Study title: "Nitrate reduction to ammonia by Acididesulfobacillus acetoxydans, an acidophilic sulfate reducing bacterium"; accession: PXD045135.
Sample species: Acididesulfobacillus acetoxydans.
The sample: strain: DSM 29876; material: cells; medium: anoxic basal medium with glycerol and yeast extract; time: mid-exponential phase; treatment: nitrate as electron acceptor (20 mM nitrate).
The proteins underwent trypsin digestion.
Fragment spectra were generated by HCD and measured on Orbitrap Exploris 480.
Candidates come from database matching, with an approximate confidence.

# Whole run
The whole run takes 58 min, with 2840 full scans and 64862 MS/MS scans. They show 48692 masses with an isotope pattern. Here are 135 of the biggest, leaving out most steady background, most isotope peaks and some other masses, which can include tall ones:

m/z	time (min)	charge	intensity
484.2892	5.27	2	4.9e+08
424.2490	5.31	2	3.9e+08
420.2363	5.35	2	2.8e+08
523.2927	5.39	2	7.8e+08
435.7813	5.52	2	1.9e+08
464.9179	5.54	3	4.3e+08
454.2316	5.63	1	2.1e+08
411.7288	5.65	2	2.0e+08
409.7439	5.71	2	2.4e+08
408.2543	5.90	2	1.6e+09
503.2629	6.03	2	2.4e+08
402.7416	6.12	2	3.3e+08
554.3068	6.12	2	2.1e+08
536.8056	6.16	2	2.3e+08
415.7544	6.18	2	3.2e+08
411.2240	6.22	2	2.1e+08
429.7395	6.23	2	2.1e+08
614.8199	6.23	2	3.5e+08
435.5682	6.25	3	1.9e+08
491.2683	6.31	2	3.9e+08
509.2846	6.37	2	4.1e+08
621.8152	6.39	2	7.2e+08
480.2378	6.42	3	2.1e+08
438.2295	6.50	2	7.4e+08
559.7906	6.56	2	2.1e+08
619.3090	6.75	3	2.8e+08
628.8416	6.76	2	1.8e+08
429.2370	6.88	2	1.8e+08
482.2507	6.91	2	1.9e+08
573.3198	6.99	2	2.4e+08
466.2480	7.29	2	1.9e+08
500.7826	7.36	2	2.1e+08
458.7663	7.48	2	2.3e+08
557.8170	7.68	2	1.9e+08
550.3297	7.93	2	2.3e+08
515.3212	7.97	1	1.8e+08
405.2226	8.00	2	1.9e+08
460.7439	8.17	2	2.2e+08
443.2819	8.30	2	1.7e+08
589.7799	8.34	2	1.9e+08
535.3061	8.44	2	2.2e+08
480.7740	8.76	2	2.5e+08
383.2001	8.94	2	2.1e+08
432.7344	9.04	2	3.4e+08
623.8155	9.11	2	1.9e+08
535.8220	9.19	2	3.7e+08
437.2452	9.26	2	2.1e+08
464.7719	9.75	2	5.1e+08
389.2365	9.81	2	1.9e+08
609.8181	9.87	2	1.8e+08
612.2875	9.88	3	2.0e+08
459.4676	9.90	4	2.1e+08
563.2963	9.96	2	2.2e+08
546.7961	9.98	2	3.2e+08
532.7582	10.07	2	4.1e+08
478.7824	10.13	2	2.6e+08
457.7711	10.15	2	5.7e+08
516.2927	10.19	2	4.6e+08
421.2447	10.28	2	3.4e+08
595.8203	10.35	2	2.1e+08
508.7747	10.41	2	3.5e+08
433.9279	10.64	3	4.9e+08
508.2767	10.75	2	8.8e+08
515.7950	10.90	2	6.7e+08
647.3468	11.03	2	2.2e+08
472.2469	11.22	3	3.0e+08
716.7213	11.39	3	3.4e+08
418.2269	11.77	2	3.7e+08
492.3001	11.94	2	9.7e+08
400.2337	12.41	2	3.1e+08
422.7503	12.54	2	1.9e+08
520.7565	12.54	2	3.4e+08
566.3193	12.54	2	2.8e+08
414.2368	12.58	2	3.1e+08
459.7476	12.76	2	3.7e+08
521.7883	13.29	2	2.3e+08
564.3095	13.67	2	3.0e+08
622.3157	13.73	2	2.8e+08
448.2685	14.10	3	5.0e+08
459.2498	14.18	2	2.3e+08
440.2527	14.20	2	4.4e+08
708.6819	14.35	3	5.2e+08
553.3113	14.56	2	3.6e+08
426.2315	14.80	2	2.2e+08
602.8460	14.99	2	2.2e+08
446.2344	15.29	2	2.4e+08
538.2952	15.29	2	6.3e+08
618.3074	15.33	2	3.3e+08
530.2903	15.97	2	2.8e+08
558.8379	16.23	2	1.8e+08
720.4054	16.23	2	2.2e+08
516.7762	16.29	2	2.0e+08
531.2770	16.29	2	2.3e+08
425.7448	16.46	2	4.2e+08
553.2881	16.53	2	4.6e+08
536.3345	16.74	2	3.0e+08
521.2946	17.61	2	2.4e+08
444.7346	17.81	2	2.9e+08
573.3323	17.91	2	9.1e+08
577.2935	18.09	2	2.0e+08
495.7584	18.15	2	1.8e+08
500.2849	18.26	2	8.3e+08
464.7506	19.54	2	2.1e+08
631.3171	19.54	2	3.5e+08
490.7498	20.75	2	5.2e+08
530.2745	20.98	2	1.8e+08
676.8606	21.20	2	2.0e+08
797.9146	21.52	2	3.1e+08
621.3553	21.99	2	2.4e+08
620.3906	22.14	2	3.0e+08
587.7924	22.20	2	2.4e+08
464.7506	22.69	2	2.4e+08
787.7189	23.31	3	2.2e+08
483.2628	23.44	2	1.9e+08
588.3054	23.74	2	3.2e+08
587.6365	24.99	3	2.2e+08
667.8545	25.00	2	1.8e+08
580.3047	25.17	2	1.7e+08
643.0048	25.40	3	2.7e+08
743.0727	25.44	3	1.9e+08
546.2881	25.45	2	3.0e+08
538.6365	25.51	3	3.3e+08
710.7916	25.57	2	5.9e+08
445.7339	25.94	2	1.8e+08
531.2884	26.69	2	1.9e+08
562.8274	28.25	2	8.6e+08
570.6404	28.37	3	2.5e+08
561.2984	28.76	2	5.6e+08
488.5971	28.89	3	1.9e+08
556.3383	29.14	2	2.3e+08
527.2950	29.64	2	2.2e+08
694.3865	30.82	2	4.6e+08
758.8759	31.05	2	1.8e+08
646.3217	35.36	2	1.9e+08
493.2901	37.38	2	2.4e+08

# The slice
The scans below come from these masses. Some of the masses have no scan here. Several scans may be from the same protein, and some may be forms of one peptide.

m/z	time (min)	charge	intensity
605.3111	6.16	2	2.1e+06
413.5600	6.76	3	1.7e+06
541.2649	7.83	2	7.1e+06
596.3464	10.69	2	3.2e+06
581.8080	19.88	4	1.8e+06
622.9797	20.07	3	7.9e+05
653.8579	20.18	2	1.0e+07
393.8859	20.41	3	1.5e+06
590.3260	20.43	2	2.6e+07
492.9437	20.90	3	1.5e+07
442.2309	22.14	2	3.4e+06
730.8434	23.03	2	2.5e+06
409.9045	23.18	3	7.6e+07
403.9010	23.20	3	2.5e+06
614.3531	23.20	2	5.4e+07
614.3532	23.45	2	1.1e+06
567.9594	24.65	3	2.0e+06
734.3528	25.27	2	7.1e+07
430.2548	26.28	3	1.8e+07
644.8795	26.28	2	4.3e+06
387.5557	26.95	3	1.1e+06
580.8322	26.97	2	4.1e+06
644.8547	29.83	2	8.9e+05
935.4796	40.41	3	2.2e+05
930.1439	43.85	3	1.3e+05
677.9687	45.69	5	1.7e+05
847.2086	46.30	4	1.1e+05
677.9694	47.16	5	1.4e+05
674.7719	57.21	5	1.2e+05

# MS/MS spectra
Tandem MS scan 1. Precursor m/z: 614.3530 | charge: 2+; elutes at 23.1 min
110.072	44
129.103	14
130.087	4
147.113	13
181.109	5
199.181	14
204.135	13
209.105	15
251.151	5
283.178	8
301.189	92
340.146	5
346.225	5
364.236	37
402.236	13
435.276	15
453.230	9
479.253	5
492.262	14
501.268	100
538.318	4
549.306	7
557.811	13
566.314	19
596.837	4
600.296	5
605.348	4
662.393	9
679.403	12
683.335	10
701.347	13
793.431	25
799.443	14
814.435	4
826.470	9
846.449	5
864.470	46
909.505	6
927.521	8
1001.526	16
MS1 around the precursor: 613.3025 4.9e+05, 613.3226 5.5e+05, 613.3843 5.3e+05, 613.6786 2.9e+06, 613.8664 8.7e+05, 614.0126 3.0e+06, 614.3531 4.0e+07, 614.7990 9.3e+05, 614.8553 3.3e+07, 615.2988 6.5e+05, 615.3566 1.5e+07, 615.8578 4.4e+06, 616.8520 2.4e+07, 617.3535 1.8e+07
What each peak is:
110.07	imm H
129.10	y1-H2O
130.09	y1-NH3
147.11	y1
181.11	internal HA-CO
199.18	a2
204.14	y2
209.11	internal HA
251.15	internal LH
283.18	y3-H2O
301.19	y3
340.15	internal HAM
346.23	b3-H2O
364.24	b3
402.24	y4
435.28	b4
453.23	internal LHAM
492.26	y9-H2O^2
501.27	y9^2
538.32	a5
549.31	y5
557.81	y10^2
566.31	b5
605.35	precursor-H2O^2
662.39	y6
679.40	b6
793.43	y7
826.47	b7
846.45	y8-H2O
864.47	y8
909.51	b8-H2O
927.52	b8
1001.53	y9
Putative IDs:
1. LLHAMIFTPGK [99%]

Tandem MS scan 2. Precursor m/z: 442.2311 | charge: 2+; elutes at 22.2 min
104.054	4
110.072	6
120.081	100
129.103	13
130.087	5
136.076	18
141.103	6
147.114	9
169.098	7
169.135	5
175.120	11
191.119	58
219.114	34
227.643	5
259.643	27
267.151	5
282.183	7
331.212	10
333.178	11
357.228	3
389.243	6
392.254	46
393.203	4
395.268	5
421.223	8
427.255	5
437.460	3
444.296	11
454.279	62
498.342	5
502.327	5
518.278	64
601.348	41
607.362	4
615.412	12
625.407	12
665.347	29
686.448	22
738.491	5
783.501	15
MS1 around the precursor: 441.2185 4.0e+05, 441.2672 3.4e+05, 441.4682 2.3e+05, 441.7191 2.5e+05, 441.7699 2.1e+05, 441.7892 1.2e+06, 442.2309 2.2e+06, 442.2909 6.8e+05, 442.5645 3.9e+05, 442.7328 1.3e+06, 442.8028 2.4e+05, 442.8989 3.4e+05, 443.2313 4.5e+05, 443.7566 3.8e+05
What each peak is:
104.05	imm M
120.08	imm F
175.12	y1
191.12	a2
219.11	b2
227.64	y4-CH4SO^2
259.64	y4^2
333.18	y5^2
357.23	y3-CH4SO
421.22	y3
454.28	y4-CH4SO
518.28	y4
601.35	y5-CH4SO
665.35	y5
Putative IDs:
1. AFFPVM(+15.99)R [98%]
Probable second peptide in the scan: VPALILEK/2 at m/z 441.79, with y1 147.11, y3 389.24, y4 502.33, y5 615.41, y6 686.45, y7 783.50

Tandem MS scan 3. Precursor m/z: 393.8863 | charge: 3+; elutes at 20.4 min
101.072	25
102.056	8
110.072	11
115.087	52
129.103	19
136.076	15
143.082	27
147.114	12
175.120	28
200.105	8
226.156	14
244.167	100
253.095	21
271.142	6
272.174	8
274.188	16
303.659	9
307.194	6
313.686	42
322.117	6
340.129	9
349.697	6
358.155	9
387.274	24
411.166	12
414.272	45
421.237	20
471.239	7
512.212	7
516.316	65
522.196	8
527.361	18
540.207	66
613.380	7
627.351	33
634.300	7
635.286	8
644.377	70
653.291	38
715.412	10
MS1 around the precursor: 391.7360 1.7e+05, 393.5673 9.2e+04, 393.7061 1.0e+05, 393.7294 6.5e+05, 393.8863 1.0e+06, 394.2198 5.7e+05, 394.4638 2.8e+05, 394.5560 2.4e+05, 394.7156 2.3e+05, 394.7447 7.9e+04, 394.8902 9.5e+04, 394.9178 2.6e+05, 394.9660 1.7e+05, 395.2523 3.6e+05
What each peak is:
102.06	imm E
110.07	imm H
129.10	y1-H2O
147.11	y1
226.16	y2-H2O
244.17	y2
253.10	b2
322.12	b3-H2O
340.13	b3
411.17	b4
414.27	y4
512.21	a5
522.20	b5-H2O
527.36	y5
540.21	b5
635.29	b6-H2O
653.29	b6
Putative IDs:
1. DHSAELLGIPK [99%]
Probable second peptide in the scan: GYHLYVGGNGGVKPR/4 at m/z 394.21, with y1 175.12, y2 272.17, b3 358.16, b4 471.24, y6 613.38, b5 634.30

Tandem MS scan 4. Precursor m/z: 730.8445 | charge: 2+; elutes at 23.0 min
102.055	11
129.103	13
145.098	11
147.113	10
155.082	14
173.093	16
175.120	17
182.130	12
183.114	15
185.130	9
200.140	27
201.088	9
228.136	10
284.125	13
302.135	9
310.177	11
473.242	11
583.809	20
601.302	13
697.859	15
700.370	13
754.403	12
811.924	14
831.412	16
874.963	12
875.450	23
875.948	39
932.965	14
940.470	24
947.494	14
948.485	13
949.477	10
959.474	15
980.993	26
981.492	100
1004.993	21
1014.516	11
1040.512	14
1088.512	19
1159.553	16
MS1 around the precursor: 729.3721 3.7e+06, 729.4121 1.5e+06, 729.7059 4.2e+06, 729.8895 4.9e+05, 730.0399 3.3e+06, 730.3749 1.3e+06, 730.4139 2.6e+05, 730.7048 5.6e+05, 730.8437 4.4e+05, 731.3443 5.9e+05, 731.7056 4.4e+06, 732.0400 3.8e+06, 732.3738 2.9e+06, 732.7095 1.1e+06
What each peak is:
102.06	imm E
129.10	y1-H2O
145.10	a2
147.11	y1
155.08	b2-H2O
173.09	b2
284.13	b3-H2O
302.14	b3
310.18	y2
473.24	y3
601.30	y4
700.37	y5
831.41	y6
959.47	y7
1088.51	y8
1159.55	y9
Putative IDs:
1. ATEAEQMVQYYK [99%]

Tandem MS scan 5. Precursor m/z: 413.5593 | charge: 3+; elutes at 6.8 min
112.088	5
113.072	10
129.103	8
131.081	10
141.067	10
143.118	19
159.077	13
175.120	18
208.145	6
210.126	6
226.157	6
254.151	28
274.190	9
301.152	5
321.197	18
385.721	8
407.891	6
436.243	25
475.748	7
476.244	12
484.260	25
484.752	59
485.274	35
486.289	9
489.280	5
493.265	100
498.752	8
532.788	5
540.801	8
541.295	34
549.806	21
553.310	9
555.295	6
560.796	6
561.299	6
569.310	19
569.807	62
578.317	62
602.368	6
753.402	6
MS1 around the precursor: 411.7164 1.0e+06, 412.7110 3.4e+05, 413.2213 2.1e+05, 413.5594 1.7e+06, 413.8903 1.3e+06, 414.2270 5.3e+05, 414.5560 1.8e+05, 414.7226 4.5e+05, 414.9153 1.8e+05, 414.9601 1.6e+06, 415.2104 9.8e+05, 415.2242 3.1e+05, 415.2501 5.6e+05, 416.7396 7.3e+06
What each peak is:
112.09	imm R-NH3
113.07	a2
141.07	b2
175.12	y1
226.16	a3
254.15	b3
321.20	y5^2
385.72	y6^2
436.24	y7^2
484.26	y8-H2O^2
484.75	y8-NH3^2
493.27	y8^2
540.80	y9-H2O^2
541.30	y9-NH3^2
549.81	y9^2
569.31	y10-H2O^2
569.81	y10-NH3^2
578.32	y10^2
753.40	y6-NH3
Putative IDs:
1. T(-18.01)GLNTERPVNR [80%]

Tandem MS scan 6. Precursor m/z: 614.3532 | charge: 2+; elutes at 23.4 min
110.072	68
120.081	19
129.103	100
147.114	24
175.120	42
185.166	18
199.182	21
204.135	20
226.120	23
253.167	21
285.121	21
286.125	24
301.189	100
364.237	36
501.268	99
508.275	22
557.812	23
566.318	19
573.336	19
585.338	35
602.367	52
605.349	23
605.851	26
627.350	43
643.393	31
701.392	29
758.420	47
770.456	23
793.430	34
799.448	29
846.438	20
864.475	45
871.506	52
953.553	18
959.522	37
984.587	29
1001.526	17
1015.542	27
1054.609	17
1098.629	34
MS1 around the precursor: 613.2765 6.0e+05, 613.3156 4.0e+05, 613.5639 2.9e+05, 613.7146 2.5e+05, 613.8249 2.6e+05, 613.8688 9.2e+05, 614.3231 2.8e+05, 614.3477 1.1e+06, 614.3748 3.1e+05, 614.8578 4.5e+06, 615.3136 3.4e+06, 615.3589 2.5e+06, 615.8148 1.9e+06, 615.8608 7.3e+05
Same precursor as scan 1 and at about the same time. Recurring here: that scan's y1, y2, y3, y7, y8, y9, y9^2 and y10^2.
What each peak is:
110.07	imm H
120.08	imm F
129.10	y1-H2O
147.11	y1
199.18	a2
204.14	y2
301.19	y3
364.24	b3
501.27	y9^2
557.81	y10^2
566.32	b5
605.35	precursor-H2O^2
605.85	precursor-H2O^2 iso1
793.43	y7
864.48	y8
1001.53	y9
Putative IDs:
1. LLHAMIFTPGK [99%]
Probable second peptide in the scan: LRIEDALAATR/2 at m/z 614.86, with y1 175.12, y6 602.37, b5 627.35, y8 846.44, b9 953.55, y9 959.52

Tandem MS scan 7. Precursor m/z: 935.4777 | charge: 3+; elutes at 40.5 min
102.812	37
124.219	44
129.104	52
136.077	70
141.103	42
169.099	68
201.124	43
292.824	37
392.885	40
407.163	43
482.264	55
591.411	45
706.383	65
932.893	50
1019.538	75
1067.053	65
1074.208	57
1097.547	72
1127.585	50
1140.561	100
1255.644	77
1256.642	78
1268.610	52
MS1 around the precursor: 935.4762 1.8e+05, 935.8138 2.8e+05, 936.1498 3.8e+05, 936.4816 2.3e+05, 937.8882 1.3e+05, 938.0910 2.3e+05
What each peak is:
136.08	imm Y
482.26	b5-H2O
706.38	y6
1097.55	b11
1255.64	y11
1256.64	y11 iso1
1268.61	b13
Putative IDs:
1. VDALTITDNPGGNPAISADYLGM(+15.99)EILK [60%]

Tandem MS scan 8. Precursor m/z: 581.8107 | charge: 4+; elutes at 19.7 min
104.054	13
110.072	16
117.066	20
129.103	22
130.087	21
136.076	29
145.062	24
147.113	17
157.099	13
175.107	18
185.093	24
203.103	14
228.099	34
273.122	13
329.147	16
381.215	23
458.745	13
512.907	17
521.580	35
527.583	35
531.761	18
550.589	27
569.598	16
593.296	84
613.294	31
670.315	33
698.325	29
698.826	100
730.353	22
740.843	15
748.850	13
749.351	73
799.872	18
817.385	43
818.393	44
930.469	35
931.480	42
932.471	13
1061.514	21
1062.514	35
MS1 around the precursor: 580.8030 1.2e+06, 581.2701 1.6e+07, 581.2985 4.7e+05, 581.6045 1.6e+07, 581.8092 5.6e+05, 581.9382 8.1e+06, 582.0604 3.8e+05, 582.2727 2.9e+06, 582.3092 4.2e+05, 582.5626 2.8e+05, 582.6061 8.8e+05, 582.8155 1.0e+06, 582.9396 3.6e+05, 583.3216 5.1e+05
What each peak is:
110.07	imm H
136.08	imm Y
458.75	y9^2
Putative IDs:
1. TLHPHAFTAVGYIPAGNPAHPR [55%]
Probable second peptide in the scan: GSTTGNYMLSHPDFSK/3 at m/z 581.27, with b2 145.06, y1 147.11, y3 381.22, y5 593.30, y6 730.35, y7 817.39, y8 930.47, y9 1061.51

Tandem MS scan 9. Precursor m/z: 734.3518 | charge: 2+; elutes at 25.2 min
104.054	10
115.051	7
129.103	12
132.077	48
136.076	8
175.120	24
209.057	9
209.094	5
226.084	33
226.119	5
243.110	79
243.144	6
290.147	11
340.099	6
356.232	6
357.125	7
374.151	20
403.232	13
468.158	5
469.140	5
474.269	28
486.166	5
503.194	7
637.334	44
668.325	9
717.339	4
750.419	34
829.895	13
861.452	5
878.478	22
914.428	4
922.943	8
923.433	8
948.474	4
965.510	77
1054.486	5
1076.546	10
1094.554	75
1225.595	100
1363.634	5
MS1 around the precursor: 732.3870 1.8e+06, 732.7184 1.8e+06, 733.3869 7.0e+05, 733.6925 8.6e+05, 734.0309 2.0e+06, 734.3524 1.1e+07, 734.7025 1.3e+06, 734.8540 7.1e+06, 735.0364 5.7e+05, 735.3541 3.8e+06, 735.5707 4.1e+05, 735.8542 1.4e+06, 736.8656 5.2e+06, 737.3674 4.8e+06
What each peak is:
104.05	imm M
136.08	imm Y
175.12	y1
226.08	b2-NH3
243.11	b2
290.15	y2
357.13	b3-NH3
374.15	b3
403.23	y3
474.27	y4
486.17	b4-NH3
503.19	b4
637.33	y5
668.33	y11-H2O^2
750.42	y6
861.45	y7-NH3
878.48	y7
965.51	y8
1076.55	y9-H2O
1094.55	y9
1225.60	y10
Putative IDs:
1. NQMESQLYALDR [99%]

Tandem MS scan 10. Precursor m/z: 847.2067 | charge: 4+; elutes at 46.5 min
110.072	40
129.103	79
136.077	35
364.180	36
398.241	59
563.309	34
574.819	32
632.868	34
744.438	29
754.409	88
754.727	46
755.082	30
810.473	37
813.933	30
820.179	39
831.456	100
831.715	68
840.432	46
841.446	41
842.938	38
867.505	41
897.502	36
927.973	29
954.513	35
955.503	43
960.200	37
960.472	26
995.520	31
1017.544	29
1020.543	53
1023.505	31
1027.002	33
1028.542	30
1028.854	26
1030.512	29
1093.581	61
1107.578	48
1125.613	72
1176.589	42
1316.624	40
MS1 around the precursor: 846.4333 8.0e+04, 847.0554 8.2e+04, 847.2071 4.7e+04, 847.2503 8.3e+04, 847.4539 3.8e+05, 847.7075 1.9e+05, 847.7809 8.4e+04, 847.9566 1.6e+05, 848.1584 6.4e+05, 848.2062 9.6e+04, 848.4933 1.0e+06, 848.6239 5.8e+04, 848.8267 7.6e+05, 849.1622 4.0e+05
What each peak is:
110.07	imm H
129.10	y1-H2O
398.24	y4
563.31	b10^2
754.41	y21^3
810.47	y8
813.93	b15-H2O^2
842.94	precursor-NH3^4
897.50	b8
954.51	y18-H2O^2
1093.58	b20^2
1107.58	b10-H2O
1125.61	b10
Putative IDs:
1. GRPKPVFDLDPTHALELIADM(+15.99)DKGLEIPGPK [60%]

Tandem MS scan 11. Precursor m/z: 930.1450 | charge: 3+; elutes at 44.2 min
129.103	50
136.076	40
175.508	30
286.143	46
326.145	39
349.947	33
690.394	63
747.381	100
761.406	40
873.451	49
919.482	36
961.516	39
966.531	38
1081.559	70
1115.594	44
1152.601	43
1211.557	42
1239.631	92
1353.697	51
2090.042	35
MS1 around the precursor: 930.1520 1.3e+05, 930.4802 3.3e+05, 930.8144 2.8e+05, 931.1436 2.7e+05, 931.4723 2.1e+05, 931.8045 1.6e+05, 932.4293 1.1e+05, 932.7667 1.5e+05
What each peak is:
129.10	y1-H2O
136.08	imm Y
286.14	b3
326.15	internal NPGG
690.39	y6
966.53	y8
1081.56	y9
1152.60	y10
1239.63	y11
Putative IDs:
1. VDALTITDNPGGNPAISADYLGMEILK [60%]

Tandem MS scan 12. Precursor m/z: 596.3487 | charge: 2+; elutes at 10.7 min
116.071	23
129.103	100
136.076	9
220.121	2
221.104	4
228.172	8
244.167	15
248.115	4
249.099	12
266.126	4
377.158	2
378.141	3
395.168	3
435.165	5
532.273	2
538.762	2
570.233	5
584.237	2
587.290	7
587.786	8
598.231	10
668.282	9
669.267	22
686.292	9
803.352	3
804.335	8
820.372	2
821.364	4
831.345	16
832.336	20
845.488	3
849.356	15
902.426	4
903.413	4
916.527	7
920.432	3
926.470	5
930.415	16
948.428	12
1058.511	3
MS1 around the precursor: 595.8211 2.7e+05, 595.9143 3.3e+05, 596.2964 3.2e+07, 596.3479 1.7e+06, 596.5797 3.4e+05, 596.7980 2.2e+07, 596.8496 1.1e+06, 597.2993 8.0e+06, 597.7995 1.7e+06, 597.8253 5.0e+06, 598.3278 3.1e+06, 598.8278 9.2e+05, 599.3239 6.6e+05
What each peak is:
845.49	y7
916.53	y8
Putative IDs:
1. FKASLLDKNR [60%]

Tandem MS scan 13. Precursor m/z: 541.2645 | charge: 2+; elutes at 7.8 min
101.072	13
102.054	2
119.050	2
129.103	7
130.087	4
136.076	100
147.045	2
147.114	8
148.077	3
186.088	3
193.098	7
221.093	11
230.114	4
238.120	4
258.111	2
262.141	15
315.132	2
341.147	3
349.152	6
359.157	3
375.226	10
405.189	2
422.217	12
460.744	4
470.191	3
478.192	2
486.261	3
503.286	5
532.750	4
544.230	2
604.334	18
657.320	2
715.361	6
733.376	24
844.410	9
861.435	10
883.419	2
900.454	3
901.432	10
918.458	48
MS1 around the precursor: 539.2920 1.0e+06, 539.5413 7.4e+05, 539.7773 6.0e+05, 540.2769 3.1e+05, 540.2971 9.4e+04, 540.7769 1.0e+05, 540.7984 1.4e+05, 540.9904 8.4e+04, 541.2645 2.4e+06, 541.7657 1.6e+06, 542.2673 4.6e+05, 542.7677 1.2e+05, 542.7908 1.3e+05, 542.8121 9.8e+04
What each peak is:
101.07	imm Q
102.05	imm E
129.10	y1-H2O
130.09	y1-NH3
136.08	imm Y
147.11	y1
186.09	internal GQ
193.10	a2
221.09	b2
230.11	internal TQ
258.11	internal QE
262.14	y2
315.13	internal GQE
341.15	internal QET-H2O
349.15	b3
359.16	internal QET
375.23	y3
422.22	y7-H2O^2
478.19	b4
486.26	y4-NH3
503.29	y4
532.75	precursor-NH3^2
604.33	y5
715.36	y6-H2O
733.38	y6
844.41	y7-NH3
861.44	y7
900.45	y8-H2O
901.43	y8-NH3
918.46	y8
Putative IDs:
1. YGQETQIDK [99%]

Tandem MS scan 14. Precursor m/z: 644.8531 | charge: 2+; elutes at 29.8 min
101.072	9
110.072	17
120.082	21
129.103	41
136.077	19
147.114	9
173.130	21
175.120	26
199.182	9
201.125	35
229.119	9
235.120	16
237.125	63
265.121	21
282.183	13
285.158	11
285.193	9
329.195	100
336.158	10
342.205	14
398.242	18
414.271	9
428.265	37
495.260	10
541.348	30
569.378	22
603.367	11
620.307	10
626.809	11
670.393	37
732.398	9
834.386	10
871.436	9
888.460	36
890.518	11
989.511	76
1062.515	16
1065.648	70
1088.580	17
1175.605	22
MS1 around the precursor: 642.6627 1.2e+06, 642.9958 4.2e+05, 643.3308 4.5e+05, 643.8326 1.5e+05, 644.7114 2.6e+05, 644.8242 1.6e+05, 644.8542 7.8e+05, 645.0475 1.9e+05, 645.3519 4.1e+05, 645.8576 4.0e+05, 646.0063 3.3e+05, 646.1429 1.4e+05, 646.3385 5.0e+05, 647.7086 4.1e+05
What each peak is:
173.13	a2
175.12	y1
201.13	b2
282.18	b3-H2O
329.20	y3
342.21	internal ELV
428.27	y4
495.26	y8^2
541.35	y5
670.39	y6
871.44	y7-NH3
888.46	y7
989.51	y8
1088.58	y9
1175.61	y10
Putative IDs:
1. LSVTW(+31.99)ELVPGR [90%]

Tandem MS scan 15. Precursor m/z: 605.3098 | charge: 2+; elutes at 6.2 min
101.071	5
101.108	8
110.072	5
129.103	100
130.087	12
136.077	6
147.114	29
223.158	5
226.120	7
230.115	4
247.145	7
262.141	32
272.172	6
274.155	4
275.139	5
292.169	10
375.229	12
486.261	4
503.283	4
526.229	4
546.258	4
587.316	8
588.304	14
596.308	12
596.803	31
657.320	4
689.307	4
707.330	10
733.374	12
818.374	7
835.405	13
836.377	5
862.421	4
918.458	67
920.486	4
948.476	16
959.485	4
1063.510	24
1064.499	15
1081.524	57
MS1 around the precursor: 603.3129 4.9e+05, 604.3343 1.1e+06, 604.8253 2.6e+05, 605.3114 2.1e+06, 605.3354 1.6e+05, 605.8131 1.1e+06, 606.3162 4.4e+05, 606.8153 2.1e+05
Compared with scan 13, the neutral mass is about 128.09 Da heavier. Recurring here: that scan's y1, y2, y3, y4, y6 and y8.
What each peak is:
101.07	imm Q
101.11	a1
129.10	y1-H2O
130.09	y1-NH3
136.08	imm Y
147.11	y1
230.12	internal TQ
262.14	y2
274.16	b2-H2O
275.14	b2-NH3
292.17	b2
375.23	y3
486.26	y4-NH3
503.28	y4
587.32	y5-NH3
596.31	precursor-H2O^2
596.80	precursor-NH3^2
707.33	b6
733.37	y6
818.37	b7-NH3
835.41	b7
918.46	y8
920.49	a8
948.48	b8
1063.51	b9
1064.50	y9-NH3
1081.52	y9
Putative IDs:
1. KYGQETQIDK [99%]

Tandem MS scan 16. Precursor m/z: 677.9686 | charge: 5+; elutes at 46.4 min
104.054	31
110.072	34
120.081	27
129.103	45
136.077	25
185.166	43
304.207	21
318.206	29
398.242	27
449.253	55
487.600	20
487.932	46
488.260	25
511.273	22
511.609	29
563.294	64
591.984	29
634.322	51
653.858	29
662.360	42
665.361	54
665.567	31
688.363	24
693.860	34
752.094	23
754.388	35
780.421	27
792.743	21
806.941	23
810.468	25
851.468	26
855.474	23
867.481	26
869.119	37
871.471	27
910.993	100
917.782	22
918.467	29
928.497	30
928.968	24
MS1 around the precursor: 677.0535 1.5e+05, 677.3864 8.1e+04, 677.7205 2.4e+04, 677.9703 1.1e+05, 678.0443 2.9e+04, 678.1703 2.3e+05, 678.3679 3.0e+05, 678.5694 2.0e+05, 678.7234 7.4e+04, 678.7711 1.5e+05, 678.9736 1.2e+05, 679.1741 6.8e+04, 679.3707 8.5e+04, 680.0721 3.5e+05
What each peak is:
104.05	imm M
110.07	imm H
120.08	imm F
129.10	y1-H2O
318.21	b6^2
398.24	y4
449.25	b8^2
487.60	b13^3
511.27	b14^3
511.61	b14^3 iso1
591.98	b16^3
653.86	b12-NH3^2
662.36	b12^2
688.36	y19^3
693.86	y13^2
754.39	y21^3
792.74	y22^3
806.94	y15^2
810.47	y8
871.47	y16^2
Putative IDs:
1. GRPKPVFDLDPTHALELIADM(+15.99)DKGLEIPGPK [90%]

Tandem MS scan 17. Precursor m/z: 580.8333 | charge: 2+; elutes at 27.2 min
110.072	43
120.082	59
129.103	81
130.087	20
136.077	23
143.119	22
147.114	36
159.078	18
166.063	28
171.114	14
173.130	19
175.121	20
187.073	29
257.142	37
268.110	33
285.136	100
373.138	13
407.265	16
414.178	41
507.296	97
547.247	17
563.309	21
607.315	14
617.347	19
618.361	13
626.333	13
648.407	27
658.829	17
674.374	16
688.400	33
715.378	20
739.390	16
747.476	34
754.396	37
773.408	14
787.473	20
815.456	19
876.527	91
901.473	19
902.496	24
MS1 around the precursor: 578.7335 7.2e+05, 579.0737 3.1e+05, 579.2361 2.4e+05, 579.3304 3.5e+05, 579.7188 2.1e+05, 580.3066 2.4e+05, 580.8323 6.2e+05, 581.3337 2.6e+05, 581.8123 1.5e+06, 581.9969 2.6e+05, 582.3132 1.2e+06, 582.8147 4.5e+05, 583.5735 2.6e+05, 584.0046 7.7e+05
What each peak is:
110.07	imm H
120.08	imm F
129.10	y1-H2O
130.09	y1-NH3
147.11	y1
257.14	a2
285.14	b2
407.27	y3
414.18	b3
507.30	y8^2
626.33	b5
648.41	y5
747.48	y6
754.40	b6
876.53	y7
901.47	b7
Putative IDs:
1. FHEVLQFLK [99%]

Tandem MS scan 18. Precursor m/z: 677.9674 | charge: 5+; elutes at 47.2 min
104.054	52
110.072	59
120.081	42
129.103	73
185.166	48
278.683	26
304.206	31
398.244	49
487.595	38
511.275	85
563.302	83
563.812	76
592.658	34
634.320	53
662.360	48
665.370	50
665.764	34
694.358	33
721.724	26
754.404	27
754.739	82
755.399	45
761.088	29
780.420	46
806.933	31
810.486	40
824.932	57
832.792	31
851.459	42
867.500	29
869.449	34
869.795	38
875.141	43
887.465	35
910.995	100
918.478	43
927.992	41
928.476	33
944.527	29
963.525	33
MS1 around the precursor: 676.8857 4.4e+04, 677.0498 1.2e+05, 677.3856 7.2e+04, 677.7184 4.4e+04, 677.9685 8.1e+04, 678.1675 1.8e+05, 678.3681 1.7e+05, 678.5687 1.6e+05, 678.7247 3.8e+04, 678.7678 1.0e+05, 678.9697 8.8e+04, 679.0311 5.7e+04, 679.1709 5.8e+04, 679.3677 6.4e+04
Same precursor as scan 16. The peaks in common include that scan's b12^2, b13^3, b14^3, y4, y8, y15^2 and y21^3.
What each peak is:
104.05	imm M
110.07	imm H
120.08	imm F
129.10	y1-H2O
398.24	y4
487.60	b13^3
511.28	b14^3
563.30	b10^2
662.36	b12^2
754.40	y21^3
806.93	y15^2
810.49	y8
887.47	b16^2
927.99	y17^2
963.53	y18^2
Putative IDs:
1. GRPKPVFDLDPTHALELIADM(+15.99)DKGLEIPGPK [60%]

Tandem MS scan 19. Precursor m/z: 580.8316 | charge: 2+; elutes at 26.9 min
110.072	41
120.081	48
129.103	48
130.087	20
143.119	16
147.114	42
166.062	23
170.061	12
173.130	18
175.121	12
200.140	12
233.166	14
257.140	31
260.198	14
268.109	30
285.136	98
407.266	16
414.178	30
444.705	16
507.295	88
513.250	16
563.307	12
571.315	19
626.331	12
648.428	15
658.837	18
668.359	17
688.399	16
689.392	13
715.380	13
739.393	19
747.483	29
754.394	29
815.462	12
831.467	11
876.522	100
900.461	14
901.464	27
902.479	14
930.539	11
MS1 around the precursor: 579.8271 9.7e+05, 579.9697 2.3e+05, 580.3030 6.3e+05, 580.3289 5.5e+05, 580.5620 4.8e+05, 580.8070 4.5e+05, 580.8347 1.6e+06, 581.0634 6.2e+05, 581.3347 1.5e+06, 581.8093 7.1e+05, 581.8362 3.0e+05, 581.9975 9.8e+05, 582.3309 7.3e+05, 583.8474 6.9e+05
Same precursor as scan 17 and at about the same time. The peaks in common include that scan's b5, b6, b7, y1, y3, y6, y7 and y8^2.
What each peak is:
110.07	imm H
120.08	imm F
129.10	y1-H2O
130.09	y1-NH3
147.11	y1
257.14	a2
260.20	y2
285.14	b2
407.27	y3
414.18	b3
507.30	y8^2
513.25	b4
626.33	b5
747.48	y6
754.39	b6
876.52	y7
901.46	b7
Putative IDs:
1. FHEVLQFLK [99%]

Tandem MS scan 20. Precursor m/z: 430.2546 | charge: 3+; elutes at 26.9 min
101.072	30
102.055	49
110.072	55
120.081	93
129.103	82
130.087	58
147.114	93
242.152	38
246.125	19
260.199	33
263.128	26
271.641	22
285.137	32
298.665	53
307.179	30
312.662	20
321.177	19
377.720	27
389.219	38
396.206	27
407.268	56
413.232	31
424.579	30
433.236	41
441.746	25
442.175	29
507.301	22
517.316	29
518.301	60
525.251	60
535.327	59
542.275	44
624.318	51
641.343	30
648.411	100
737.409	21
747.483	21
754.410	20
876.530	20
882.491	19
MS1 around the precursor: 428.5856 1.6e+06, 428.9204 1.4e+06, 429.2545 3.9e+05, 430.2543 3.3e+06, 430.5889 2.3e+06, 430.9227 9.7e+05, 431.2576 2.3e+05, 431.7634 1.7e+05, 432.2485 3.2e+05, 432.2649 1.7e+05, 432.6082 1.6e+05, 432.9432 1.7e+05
Compared with scan 17, this peptide measures about 128.09 Da heavier. Recurring here: scan 17's y1, y3, y5, y6, y7 and y8^2. Moved by the same mass: that scan's b2 to 413.23 (b3 here), b3 to 542.28 (b4 here), b6 to 882.49 (b7 here).
What each peak is:
101.07	imm Q
102.06	imm E
110.07	imm H
120.08	imm F
129.10	y1-H2O
130.09	y1-NH3
147.11	y1
242.15	internal LQ
260.20	y2
263.13	b4-NH3^2
271.64	b4^2
285.14	internal FH
312.66	b5-NH3^2
321.18	b5^2
377.72	b6^2
389.22	internal LQF
396.21	b3-NH3
407.27	y3
413.23	b3
424.58	precursor-NH3^3
433.24	b7-NH3^2
441.75	b7^2
507.30	y8^2
517.32	y4-H2O
518.30	y4-NH3
525.25	b4-NH3
535.33	y4
542.28	b4
624.32	b5-NH3
641.34	b5
648.41	y5
737.41	b6-NH3
747.48	y6
876.53	y7
882.49	b7
Putative IDs:
1. KFHEVLQFLK [99%]

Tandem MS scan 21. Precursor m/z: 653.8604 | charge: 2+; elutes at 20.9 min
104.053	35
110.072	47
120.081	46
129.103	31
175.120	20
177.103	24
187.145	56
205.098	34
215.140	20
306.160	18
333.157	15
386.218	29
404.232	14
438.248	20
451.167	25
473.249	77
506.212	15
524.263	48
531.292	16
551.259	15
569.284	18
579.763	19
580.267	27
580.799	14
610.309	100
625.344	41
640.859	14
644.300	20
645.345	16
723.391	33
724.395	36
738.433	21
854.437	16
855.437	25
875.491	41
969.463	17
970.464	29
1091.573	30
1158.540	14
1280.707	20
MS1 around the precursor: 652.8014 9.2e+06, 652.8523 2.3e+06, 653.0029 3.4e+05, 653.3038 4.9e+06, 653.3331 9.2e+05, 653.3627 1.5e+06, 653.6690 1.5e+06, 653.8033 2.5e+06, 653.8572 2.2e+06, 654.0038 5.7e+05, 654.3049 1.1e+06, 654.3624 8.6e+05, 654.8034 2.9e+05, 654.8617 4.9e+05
What each peak is:
110.07	imm H
120.08	imm F
129.10	y1-H2O
177.10	a2
205.10	b2
333.16	b4
438.25	y8^2
524.26	b11^2
569.28	b6
580.80	b12^2
625.34	y6
645.35	precursor-NH3^2
738.43	y7
875.49	y8
Putative IDs:
1. GFAGVHIGGHNIK [99%]

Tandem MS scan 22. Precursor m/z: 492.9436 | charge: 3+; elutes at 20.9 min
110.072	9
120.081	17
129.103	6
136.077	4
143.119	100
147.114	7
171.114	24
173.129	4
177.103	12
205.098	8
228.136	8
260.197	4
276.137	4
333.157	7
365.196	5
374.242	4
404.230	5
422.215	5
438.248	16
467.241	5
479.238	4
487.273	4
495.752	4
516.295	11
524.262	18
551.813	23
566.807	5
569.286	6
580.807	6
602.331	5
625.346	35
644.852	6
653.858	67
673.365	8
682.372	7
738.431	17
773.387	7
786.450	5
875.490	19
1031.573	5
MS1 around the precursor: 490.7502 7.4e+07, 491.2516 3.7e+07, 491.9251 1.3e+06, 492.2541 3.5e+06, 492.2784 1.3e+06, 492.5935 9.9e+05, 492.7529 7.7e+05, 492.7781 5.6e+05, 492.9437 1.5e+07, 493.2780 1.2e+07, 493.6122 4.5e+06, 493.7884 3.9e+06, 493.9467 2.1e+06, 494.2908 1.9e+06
Relative to scan 21, the neutral mass is about 170.10 Da heavier. The peaks in common include that scan's y6, y7, y8 and y8^2.
What each peak is:
110.07	imm H
120.08	imm F
129.10	y1-H2O
143.12	a2
147.11	y1
171.11	b2
177.10	internal GF-CO
205.10	internal GF
228.14	b3
260.20	y2
276.14	internal GFA
333.16	internal GFAG
365.20	internal HNI
374.24	y3
422.22	internal GHNI
438.25	y8^2
487.27	precursor-NH3^3
516.30	y10^2
551.81	y11^2
602.33	b7
625.35	y6
653.86	y13^2
738.43	y7
875.49	y8
1031.57	y10
Putative IDs:
1. GLGFAGVHIGGHNIK [99%]

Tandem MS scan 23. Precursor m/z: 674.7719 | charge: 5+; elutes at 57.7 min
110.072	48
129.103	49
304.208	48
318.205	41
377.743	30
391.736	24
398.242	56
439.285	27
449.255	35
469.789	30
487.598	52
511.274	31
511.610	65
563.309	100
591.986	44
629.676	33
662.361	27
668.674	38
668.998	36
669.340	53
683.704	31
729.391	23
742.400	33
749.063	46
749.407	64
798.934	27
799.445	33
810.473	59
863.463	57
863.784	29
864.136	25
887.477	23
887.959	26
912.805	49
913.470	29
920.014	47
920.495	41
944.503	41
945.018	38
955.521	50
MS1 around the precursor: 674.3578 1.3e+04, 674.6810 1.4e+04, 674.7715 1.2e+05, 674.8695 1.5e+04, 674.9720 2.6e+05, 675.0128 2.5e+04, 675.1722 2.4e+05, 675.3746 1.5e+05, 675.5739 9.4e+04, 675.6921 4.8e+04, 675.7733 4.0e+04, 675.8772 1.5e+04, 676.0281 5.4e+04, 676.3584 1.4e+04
Against scan 16, this peptide measures about 15.98 Da lighter. The peaks in common include scan 16's b6^2, b8^2, b12^2, b13^3, b14^3, b16^3, y4 and y8. Moved by the same mass, divided by the ion's charge: that scan's y15^2 to 798.93, y16^2 to 863.46, y21^3 to 749.06.
What each peak is:
110.07	imm H
129.10	y1-H2O
318.21	b6^2
391.74	b7^2
398.24	y4
439.29	b4
449.26	b8^2
469.79	y9^2
487.60	b13^3
511.27	b14^3
563.31	b10^2
591.99	b16^3
629.68	b17^3
662.36	b12^2
729.39	b20^3
742.40	y14^2
749.06	y21^3
798.93	y15^2
810.47	y8
863.46	y16^2
887.48	b16^2
920.01	y17^2
955.52	y18^2
Putative IDs:
1. GRPKPVFDLDPTHALELIADMDKGLEIPGPK [99%]

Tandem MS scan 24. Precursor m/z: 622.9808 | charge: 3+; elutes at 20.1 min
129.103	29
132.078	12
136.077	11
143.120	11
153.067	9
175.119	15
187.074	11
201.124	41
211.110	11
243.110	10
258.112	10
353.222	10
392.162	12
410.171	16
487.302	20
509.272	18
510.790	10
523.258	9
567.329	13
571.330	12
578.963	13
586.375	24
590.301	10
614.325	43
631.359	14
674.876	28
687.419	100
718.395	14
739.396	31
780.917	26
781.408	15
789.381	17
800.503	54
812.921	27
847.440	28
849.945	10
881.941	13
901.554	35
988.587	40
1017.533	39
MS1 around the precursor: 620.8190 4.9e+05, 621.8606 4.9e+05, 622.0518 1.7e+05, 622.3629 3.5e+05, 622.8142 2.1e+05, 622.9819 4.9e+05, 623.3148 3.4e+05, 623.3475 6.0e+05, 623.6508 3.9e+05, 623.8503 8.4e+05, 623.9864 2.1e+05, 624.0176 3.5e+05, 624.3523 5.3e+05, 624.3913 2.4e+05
What each peak is:
136.08	imm Y
175.12	y1
243.11	b2
510.79	y9^2
567.33	y10^2
631.36	y11^2
674.88	y12^2
739.40	y13^2
780.92	y14-CH4SO^2
812.92	y14^2
Putative IDs:
1. NQM(+15.99)ESQLYALDRAGVR [90%]
Probable second peptide in the scan: EGASTITVQLAR/2 at m/z 623.35, with b2 187.07, b3 258.11, y4 487.30, y5 586.38, y6 687.42, y7 800.50, y8 901.55, y9 988.59

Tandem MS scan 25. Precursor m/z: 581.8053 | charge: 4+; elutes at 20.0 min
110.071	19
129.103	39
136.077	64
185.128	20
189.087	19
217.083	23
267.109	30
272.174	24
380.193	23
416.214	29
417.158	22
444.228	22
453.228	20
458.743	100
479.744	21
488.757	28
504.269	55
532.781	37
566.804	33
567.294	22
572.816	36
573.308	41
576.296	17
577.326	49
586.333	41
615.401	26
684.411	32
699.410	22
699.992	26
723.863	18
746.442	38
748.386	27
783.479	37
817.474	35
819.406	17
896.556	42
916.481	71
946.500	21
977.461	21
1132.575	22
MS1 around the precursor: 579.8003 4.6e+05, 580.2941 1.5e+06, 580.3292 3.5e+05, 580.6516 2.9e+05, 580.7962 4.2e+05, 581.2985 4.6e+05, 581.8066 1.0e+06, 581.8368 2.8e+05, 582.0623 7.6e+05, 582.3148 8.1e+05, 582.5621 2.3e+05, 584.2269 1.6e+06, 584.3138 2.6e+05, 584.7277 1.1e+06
What each peak is:
110.07	imm H
136.08	imm Y
272.17	y2
444.23	b8-H2O^2
453.23	b8^2
458.74	y9^2
479.74	b9-H2O^2
488.76	b9^2
566.80	b11^2
577.33	y5
748.39	y7
819.41	y8
916.48	y9
1132.58	b11
Putative IDs:
1. TLHPHAFTAVGYIPAGNPAHPR [90%]
Probable second peptide in the scan: EHLVAELVPR/2 at m/z 581.84, with b2 267.11, b3 380.19, y6 684.41, y7 783.48, y8 896.56

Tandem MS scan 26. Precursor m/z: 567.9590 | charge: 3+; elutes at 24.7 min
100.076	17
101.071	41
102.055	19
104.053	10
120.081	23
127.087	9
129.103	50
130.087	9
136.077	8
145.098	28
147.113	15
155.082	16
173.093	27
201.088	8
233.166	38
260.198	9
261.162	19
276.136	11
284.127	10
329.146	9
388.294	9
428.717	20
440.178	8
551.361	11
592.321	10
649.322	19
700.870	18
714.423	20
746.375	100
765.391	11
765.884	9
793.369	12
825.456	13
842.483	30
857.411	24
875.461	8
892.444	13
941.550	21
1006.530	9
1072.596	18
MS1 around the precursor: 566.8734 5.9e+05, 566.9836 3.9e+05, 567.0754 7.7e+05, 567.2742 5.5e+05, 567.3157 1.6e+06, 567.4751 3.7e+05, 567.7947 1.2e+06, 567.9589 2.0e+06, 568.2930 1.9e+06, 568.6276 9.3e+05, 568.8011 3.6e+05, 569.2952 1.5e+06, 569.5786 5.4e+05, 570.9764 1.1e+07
Relative to scan 4, this peptide measures about 241.18 Da heavier. Shared peaks include scan 4's b2 and y1. Moved by the same mass: that scan's y2 to 551.36 (y4 here), y3 to 714.42 (y5 here), y4 to 842.48 (y6 here), y5 to 941.55 (y7 here), y6 to 1072.60 (y8 here).
What each peak is:
101.07	imm Q
102.06	imm E
104.05	imm M
129.10	y1-H2O
130.09	y1-NH3
136.08	imm Y
145.10	a2
147.11	y1
155.08	b2-H2O
173.09	b2
260.20	y2
284.13	b3-H2O
329.15	internal AEQ
388.29	y3
551.36	y4
592.32	y9-NH3^2
700.87	y11^2
714.42	y5
765.39	y12^2
825.46	y6-NH3
842.48	y6
941.55	y7
1072.60	y8
Putative IDs:
1. ATEAEQMVQYYKLK [99%]

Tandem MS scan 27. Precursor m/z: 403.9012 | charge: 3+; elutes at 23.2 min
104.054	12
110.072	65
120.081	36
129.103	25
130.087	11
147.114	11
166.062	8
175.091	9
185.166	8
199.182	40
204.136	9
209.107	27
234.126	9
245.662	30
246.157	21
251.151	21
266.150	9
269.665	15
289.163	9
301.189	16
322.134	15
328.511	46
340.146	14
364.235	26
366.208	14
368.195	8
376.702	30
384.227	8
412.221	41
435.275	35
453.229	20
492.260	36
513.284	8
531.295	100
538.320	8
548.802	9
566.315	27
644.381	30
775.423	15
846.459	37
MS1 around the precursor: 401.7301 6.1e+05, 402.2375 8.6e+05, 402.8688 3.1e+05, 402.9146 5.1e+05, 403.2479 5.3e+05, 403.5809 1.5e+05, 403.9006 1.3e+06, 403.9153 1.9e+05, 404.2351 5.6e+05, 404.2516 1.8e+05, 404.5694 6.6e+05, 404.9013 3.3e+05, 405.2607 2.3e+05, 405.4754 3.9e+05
Relative to scan 1, the neutral mass is about 18.01 Da lighter. Shared peaks include scan 1's b3, b4, b5, y1, y2 and y3. Moved by the same mass: scan 1's y4 to 384.23, y5 to 531.30, y6 to 644.38, y7 to 775.42, y8 to 846.46.
What each peak is:
104.05	imm M
110.07	imm H
120.08	imm F
129.10	y1-H2O
130.09	y1-NH3
147.11	y1
199.18	a2
204.14	y2
209.11	internal HA
251.15	internal LH
266.15	y5^2
301.19	y3
328.51	y9^3
340.15	internal HAM
364.24	b3
366.21	y10^3
384.23	y4
435.28	b4
453.23	internal LHAM
492.26	y9^2
513.28	y5-H2O
531.30	y5
538.32	a5
548.80	y10^2
566.32	b5
644.38	y6
775.42	y7
846.46	y8
Putative IDs:
1. LLHAMIFT(-18.01)PGK [90%]

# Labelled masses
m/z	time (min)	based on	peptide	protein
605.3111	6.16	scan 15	KYGQETQIDK	Methylenetetrahydrofolate reductase (A0A8S0X389)
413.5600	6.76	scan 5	T(-18.01)GLNTERPVNR (uncertain)	Methylenetetrahydrofolate reductase (A0A8S0X389), if the peptide is right
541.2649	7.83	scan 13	YGQETQIDK	Methylenetetrahydrofolate reductase (A0A8S0X389)
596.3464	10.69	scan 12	FKASLLDKNR (uncertain)	Methylenetetrahydrofolate reductase (A0A8S0X389), if the peptide is right
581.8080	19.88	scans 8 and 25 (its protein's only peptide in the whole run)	TLHPHAFTAVGYIPAGNPAHPR	Uncharacterized protein (A0A8S0W8G7) (rests on one peptide)
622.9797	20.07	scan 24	NQM(+15.99)ESQLYALDRAGVR	Methylenetetrahydrofolate reductase (A0A8S0X389)
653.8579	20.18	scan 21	GFAGVHIGGHNIK	Methylenetetrahydrofolate reductase (A0A8S0X389)
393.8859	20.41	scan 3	DHSAELLGIPK	Methylenetetrahydrofolate reductase (A0A8S0X389)
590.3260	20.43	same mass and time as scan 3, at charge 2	DHSAELLGIPK	Methylenetetrahydrofolate reductase (A0A8S0X389)
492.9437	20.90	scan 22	GLGFAGVHIGGHNIK	Methylenetetrahydrofolate reductase (A0A8S0X389)
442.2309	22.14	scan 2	AFFPVM(+15.99)R	Methylenetetrahydrofolate reductase (A0A8S0X389)
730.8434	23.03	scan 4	ATEAEQMVQYYK	Methylenetetrahydrofolate reductase (A0A8S0X389)
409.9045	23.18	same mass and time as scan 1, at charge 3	LLHAMIFTPGK	Methylenetetrahydrofolate reductase (A0A8S0X389)
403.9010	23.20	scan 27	LLHAMIFT(-18.01)PGK	Methylenetetrahydrofolate reductase (A0A8S0X389)
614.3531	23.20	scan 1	LLHAMIFTPGK	Methylenetetrahydrofolate reductase (A0A8S0X389)
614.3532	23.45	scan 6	LLHAMIFTPGK	Methylenetetrahydrofolate reductase (A0A8S0X389)
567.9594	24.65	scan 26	ATEAEQMVQYYKLK	Methylenetetrahydrofolate reductase (A0A8S0X389)
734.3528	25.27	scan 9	NQMESQLYALDR	Methylenetetrahydrofolate reductase (A0A8S0X389)
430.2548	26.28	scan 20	KFHEVLQFLK	Methylenetetrahydrofolate reductase (A0A8S0X389)
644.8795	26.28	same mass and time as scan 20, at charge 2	KFHEVLQFLK	Methylenetetrahydrofolate reductase (A0A8S0X389)
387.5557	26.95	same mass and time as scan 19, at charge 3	FHEVLQFLK	Methylenetetrahydrofolate reductase (A0A8S0X389)
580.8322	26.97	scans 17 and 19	FHEVLQFLK	Methylenetetrahydrofolate reductase (A0A8S0X389)
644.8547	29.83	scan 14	LSVTW(+31.99)ELVPGR	Methylenetetrahydrofolate reductase (A0A8S0X389)
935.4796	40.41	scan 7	VDALTITDNPGGNPAISADYLGM(+15.99)EILK (uncertain)	Methylenetetrahydrofolate reductase (A0A8S0X389), if the peptide is right
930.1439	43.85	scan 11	VDALTITDNPGGNPAISADYLGMEILK (uncertain)	Methylenetetrahydrofolate reductase (A0A8S0X389), if the peptide is right
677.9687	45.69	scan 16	GRPKPVFDLDPTHALELIADM(+15.99)DKGLEIPGPK	Methylenetetrahydrofolate reductase (A0A8S0X389)
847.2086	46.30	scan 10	GRPKPVFDLDPTHALELIADM(+15.99)DKGLEIPGPK (uncertain)	Methylenetetrahydrofolate reductase (A0A8S0X389), if the peptide is right
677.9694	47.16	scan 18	GRPKPVFDLDPTHALELIADM(+15.99)DKGLEIPGPK (uncertain)	Methylenetetrahydrofolate reductase (A0A8S0X389), if the peptide is right
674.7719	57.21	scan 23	GRPKPVFDLDPTHALELIADMDKGLEIPGPK	Methylenetetrahydrofolate reductase (A0A8S0X389)

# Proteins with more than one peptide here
- Scans 1, 2, 3, 4, 6, 9, 13, 14, 15, 16, 17, 19, 20, 21, 22, 23, 24, 26 and 27: 15 peptides of Methylenetetrahydrofolate reductase (DEACI_0514, A0A8S0X389). These scans cover residues 15-25, 91-106, 122-152, 173-186, 206-215, 283-297, 367-384, 466-475 and 499-509 of its 517 residues. Scans 5, 7, 10, 11, 12 and 18 may belong here too.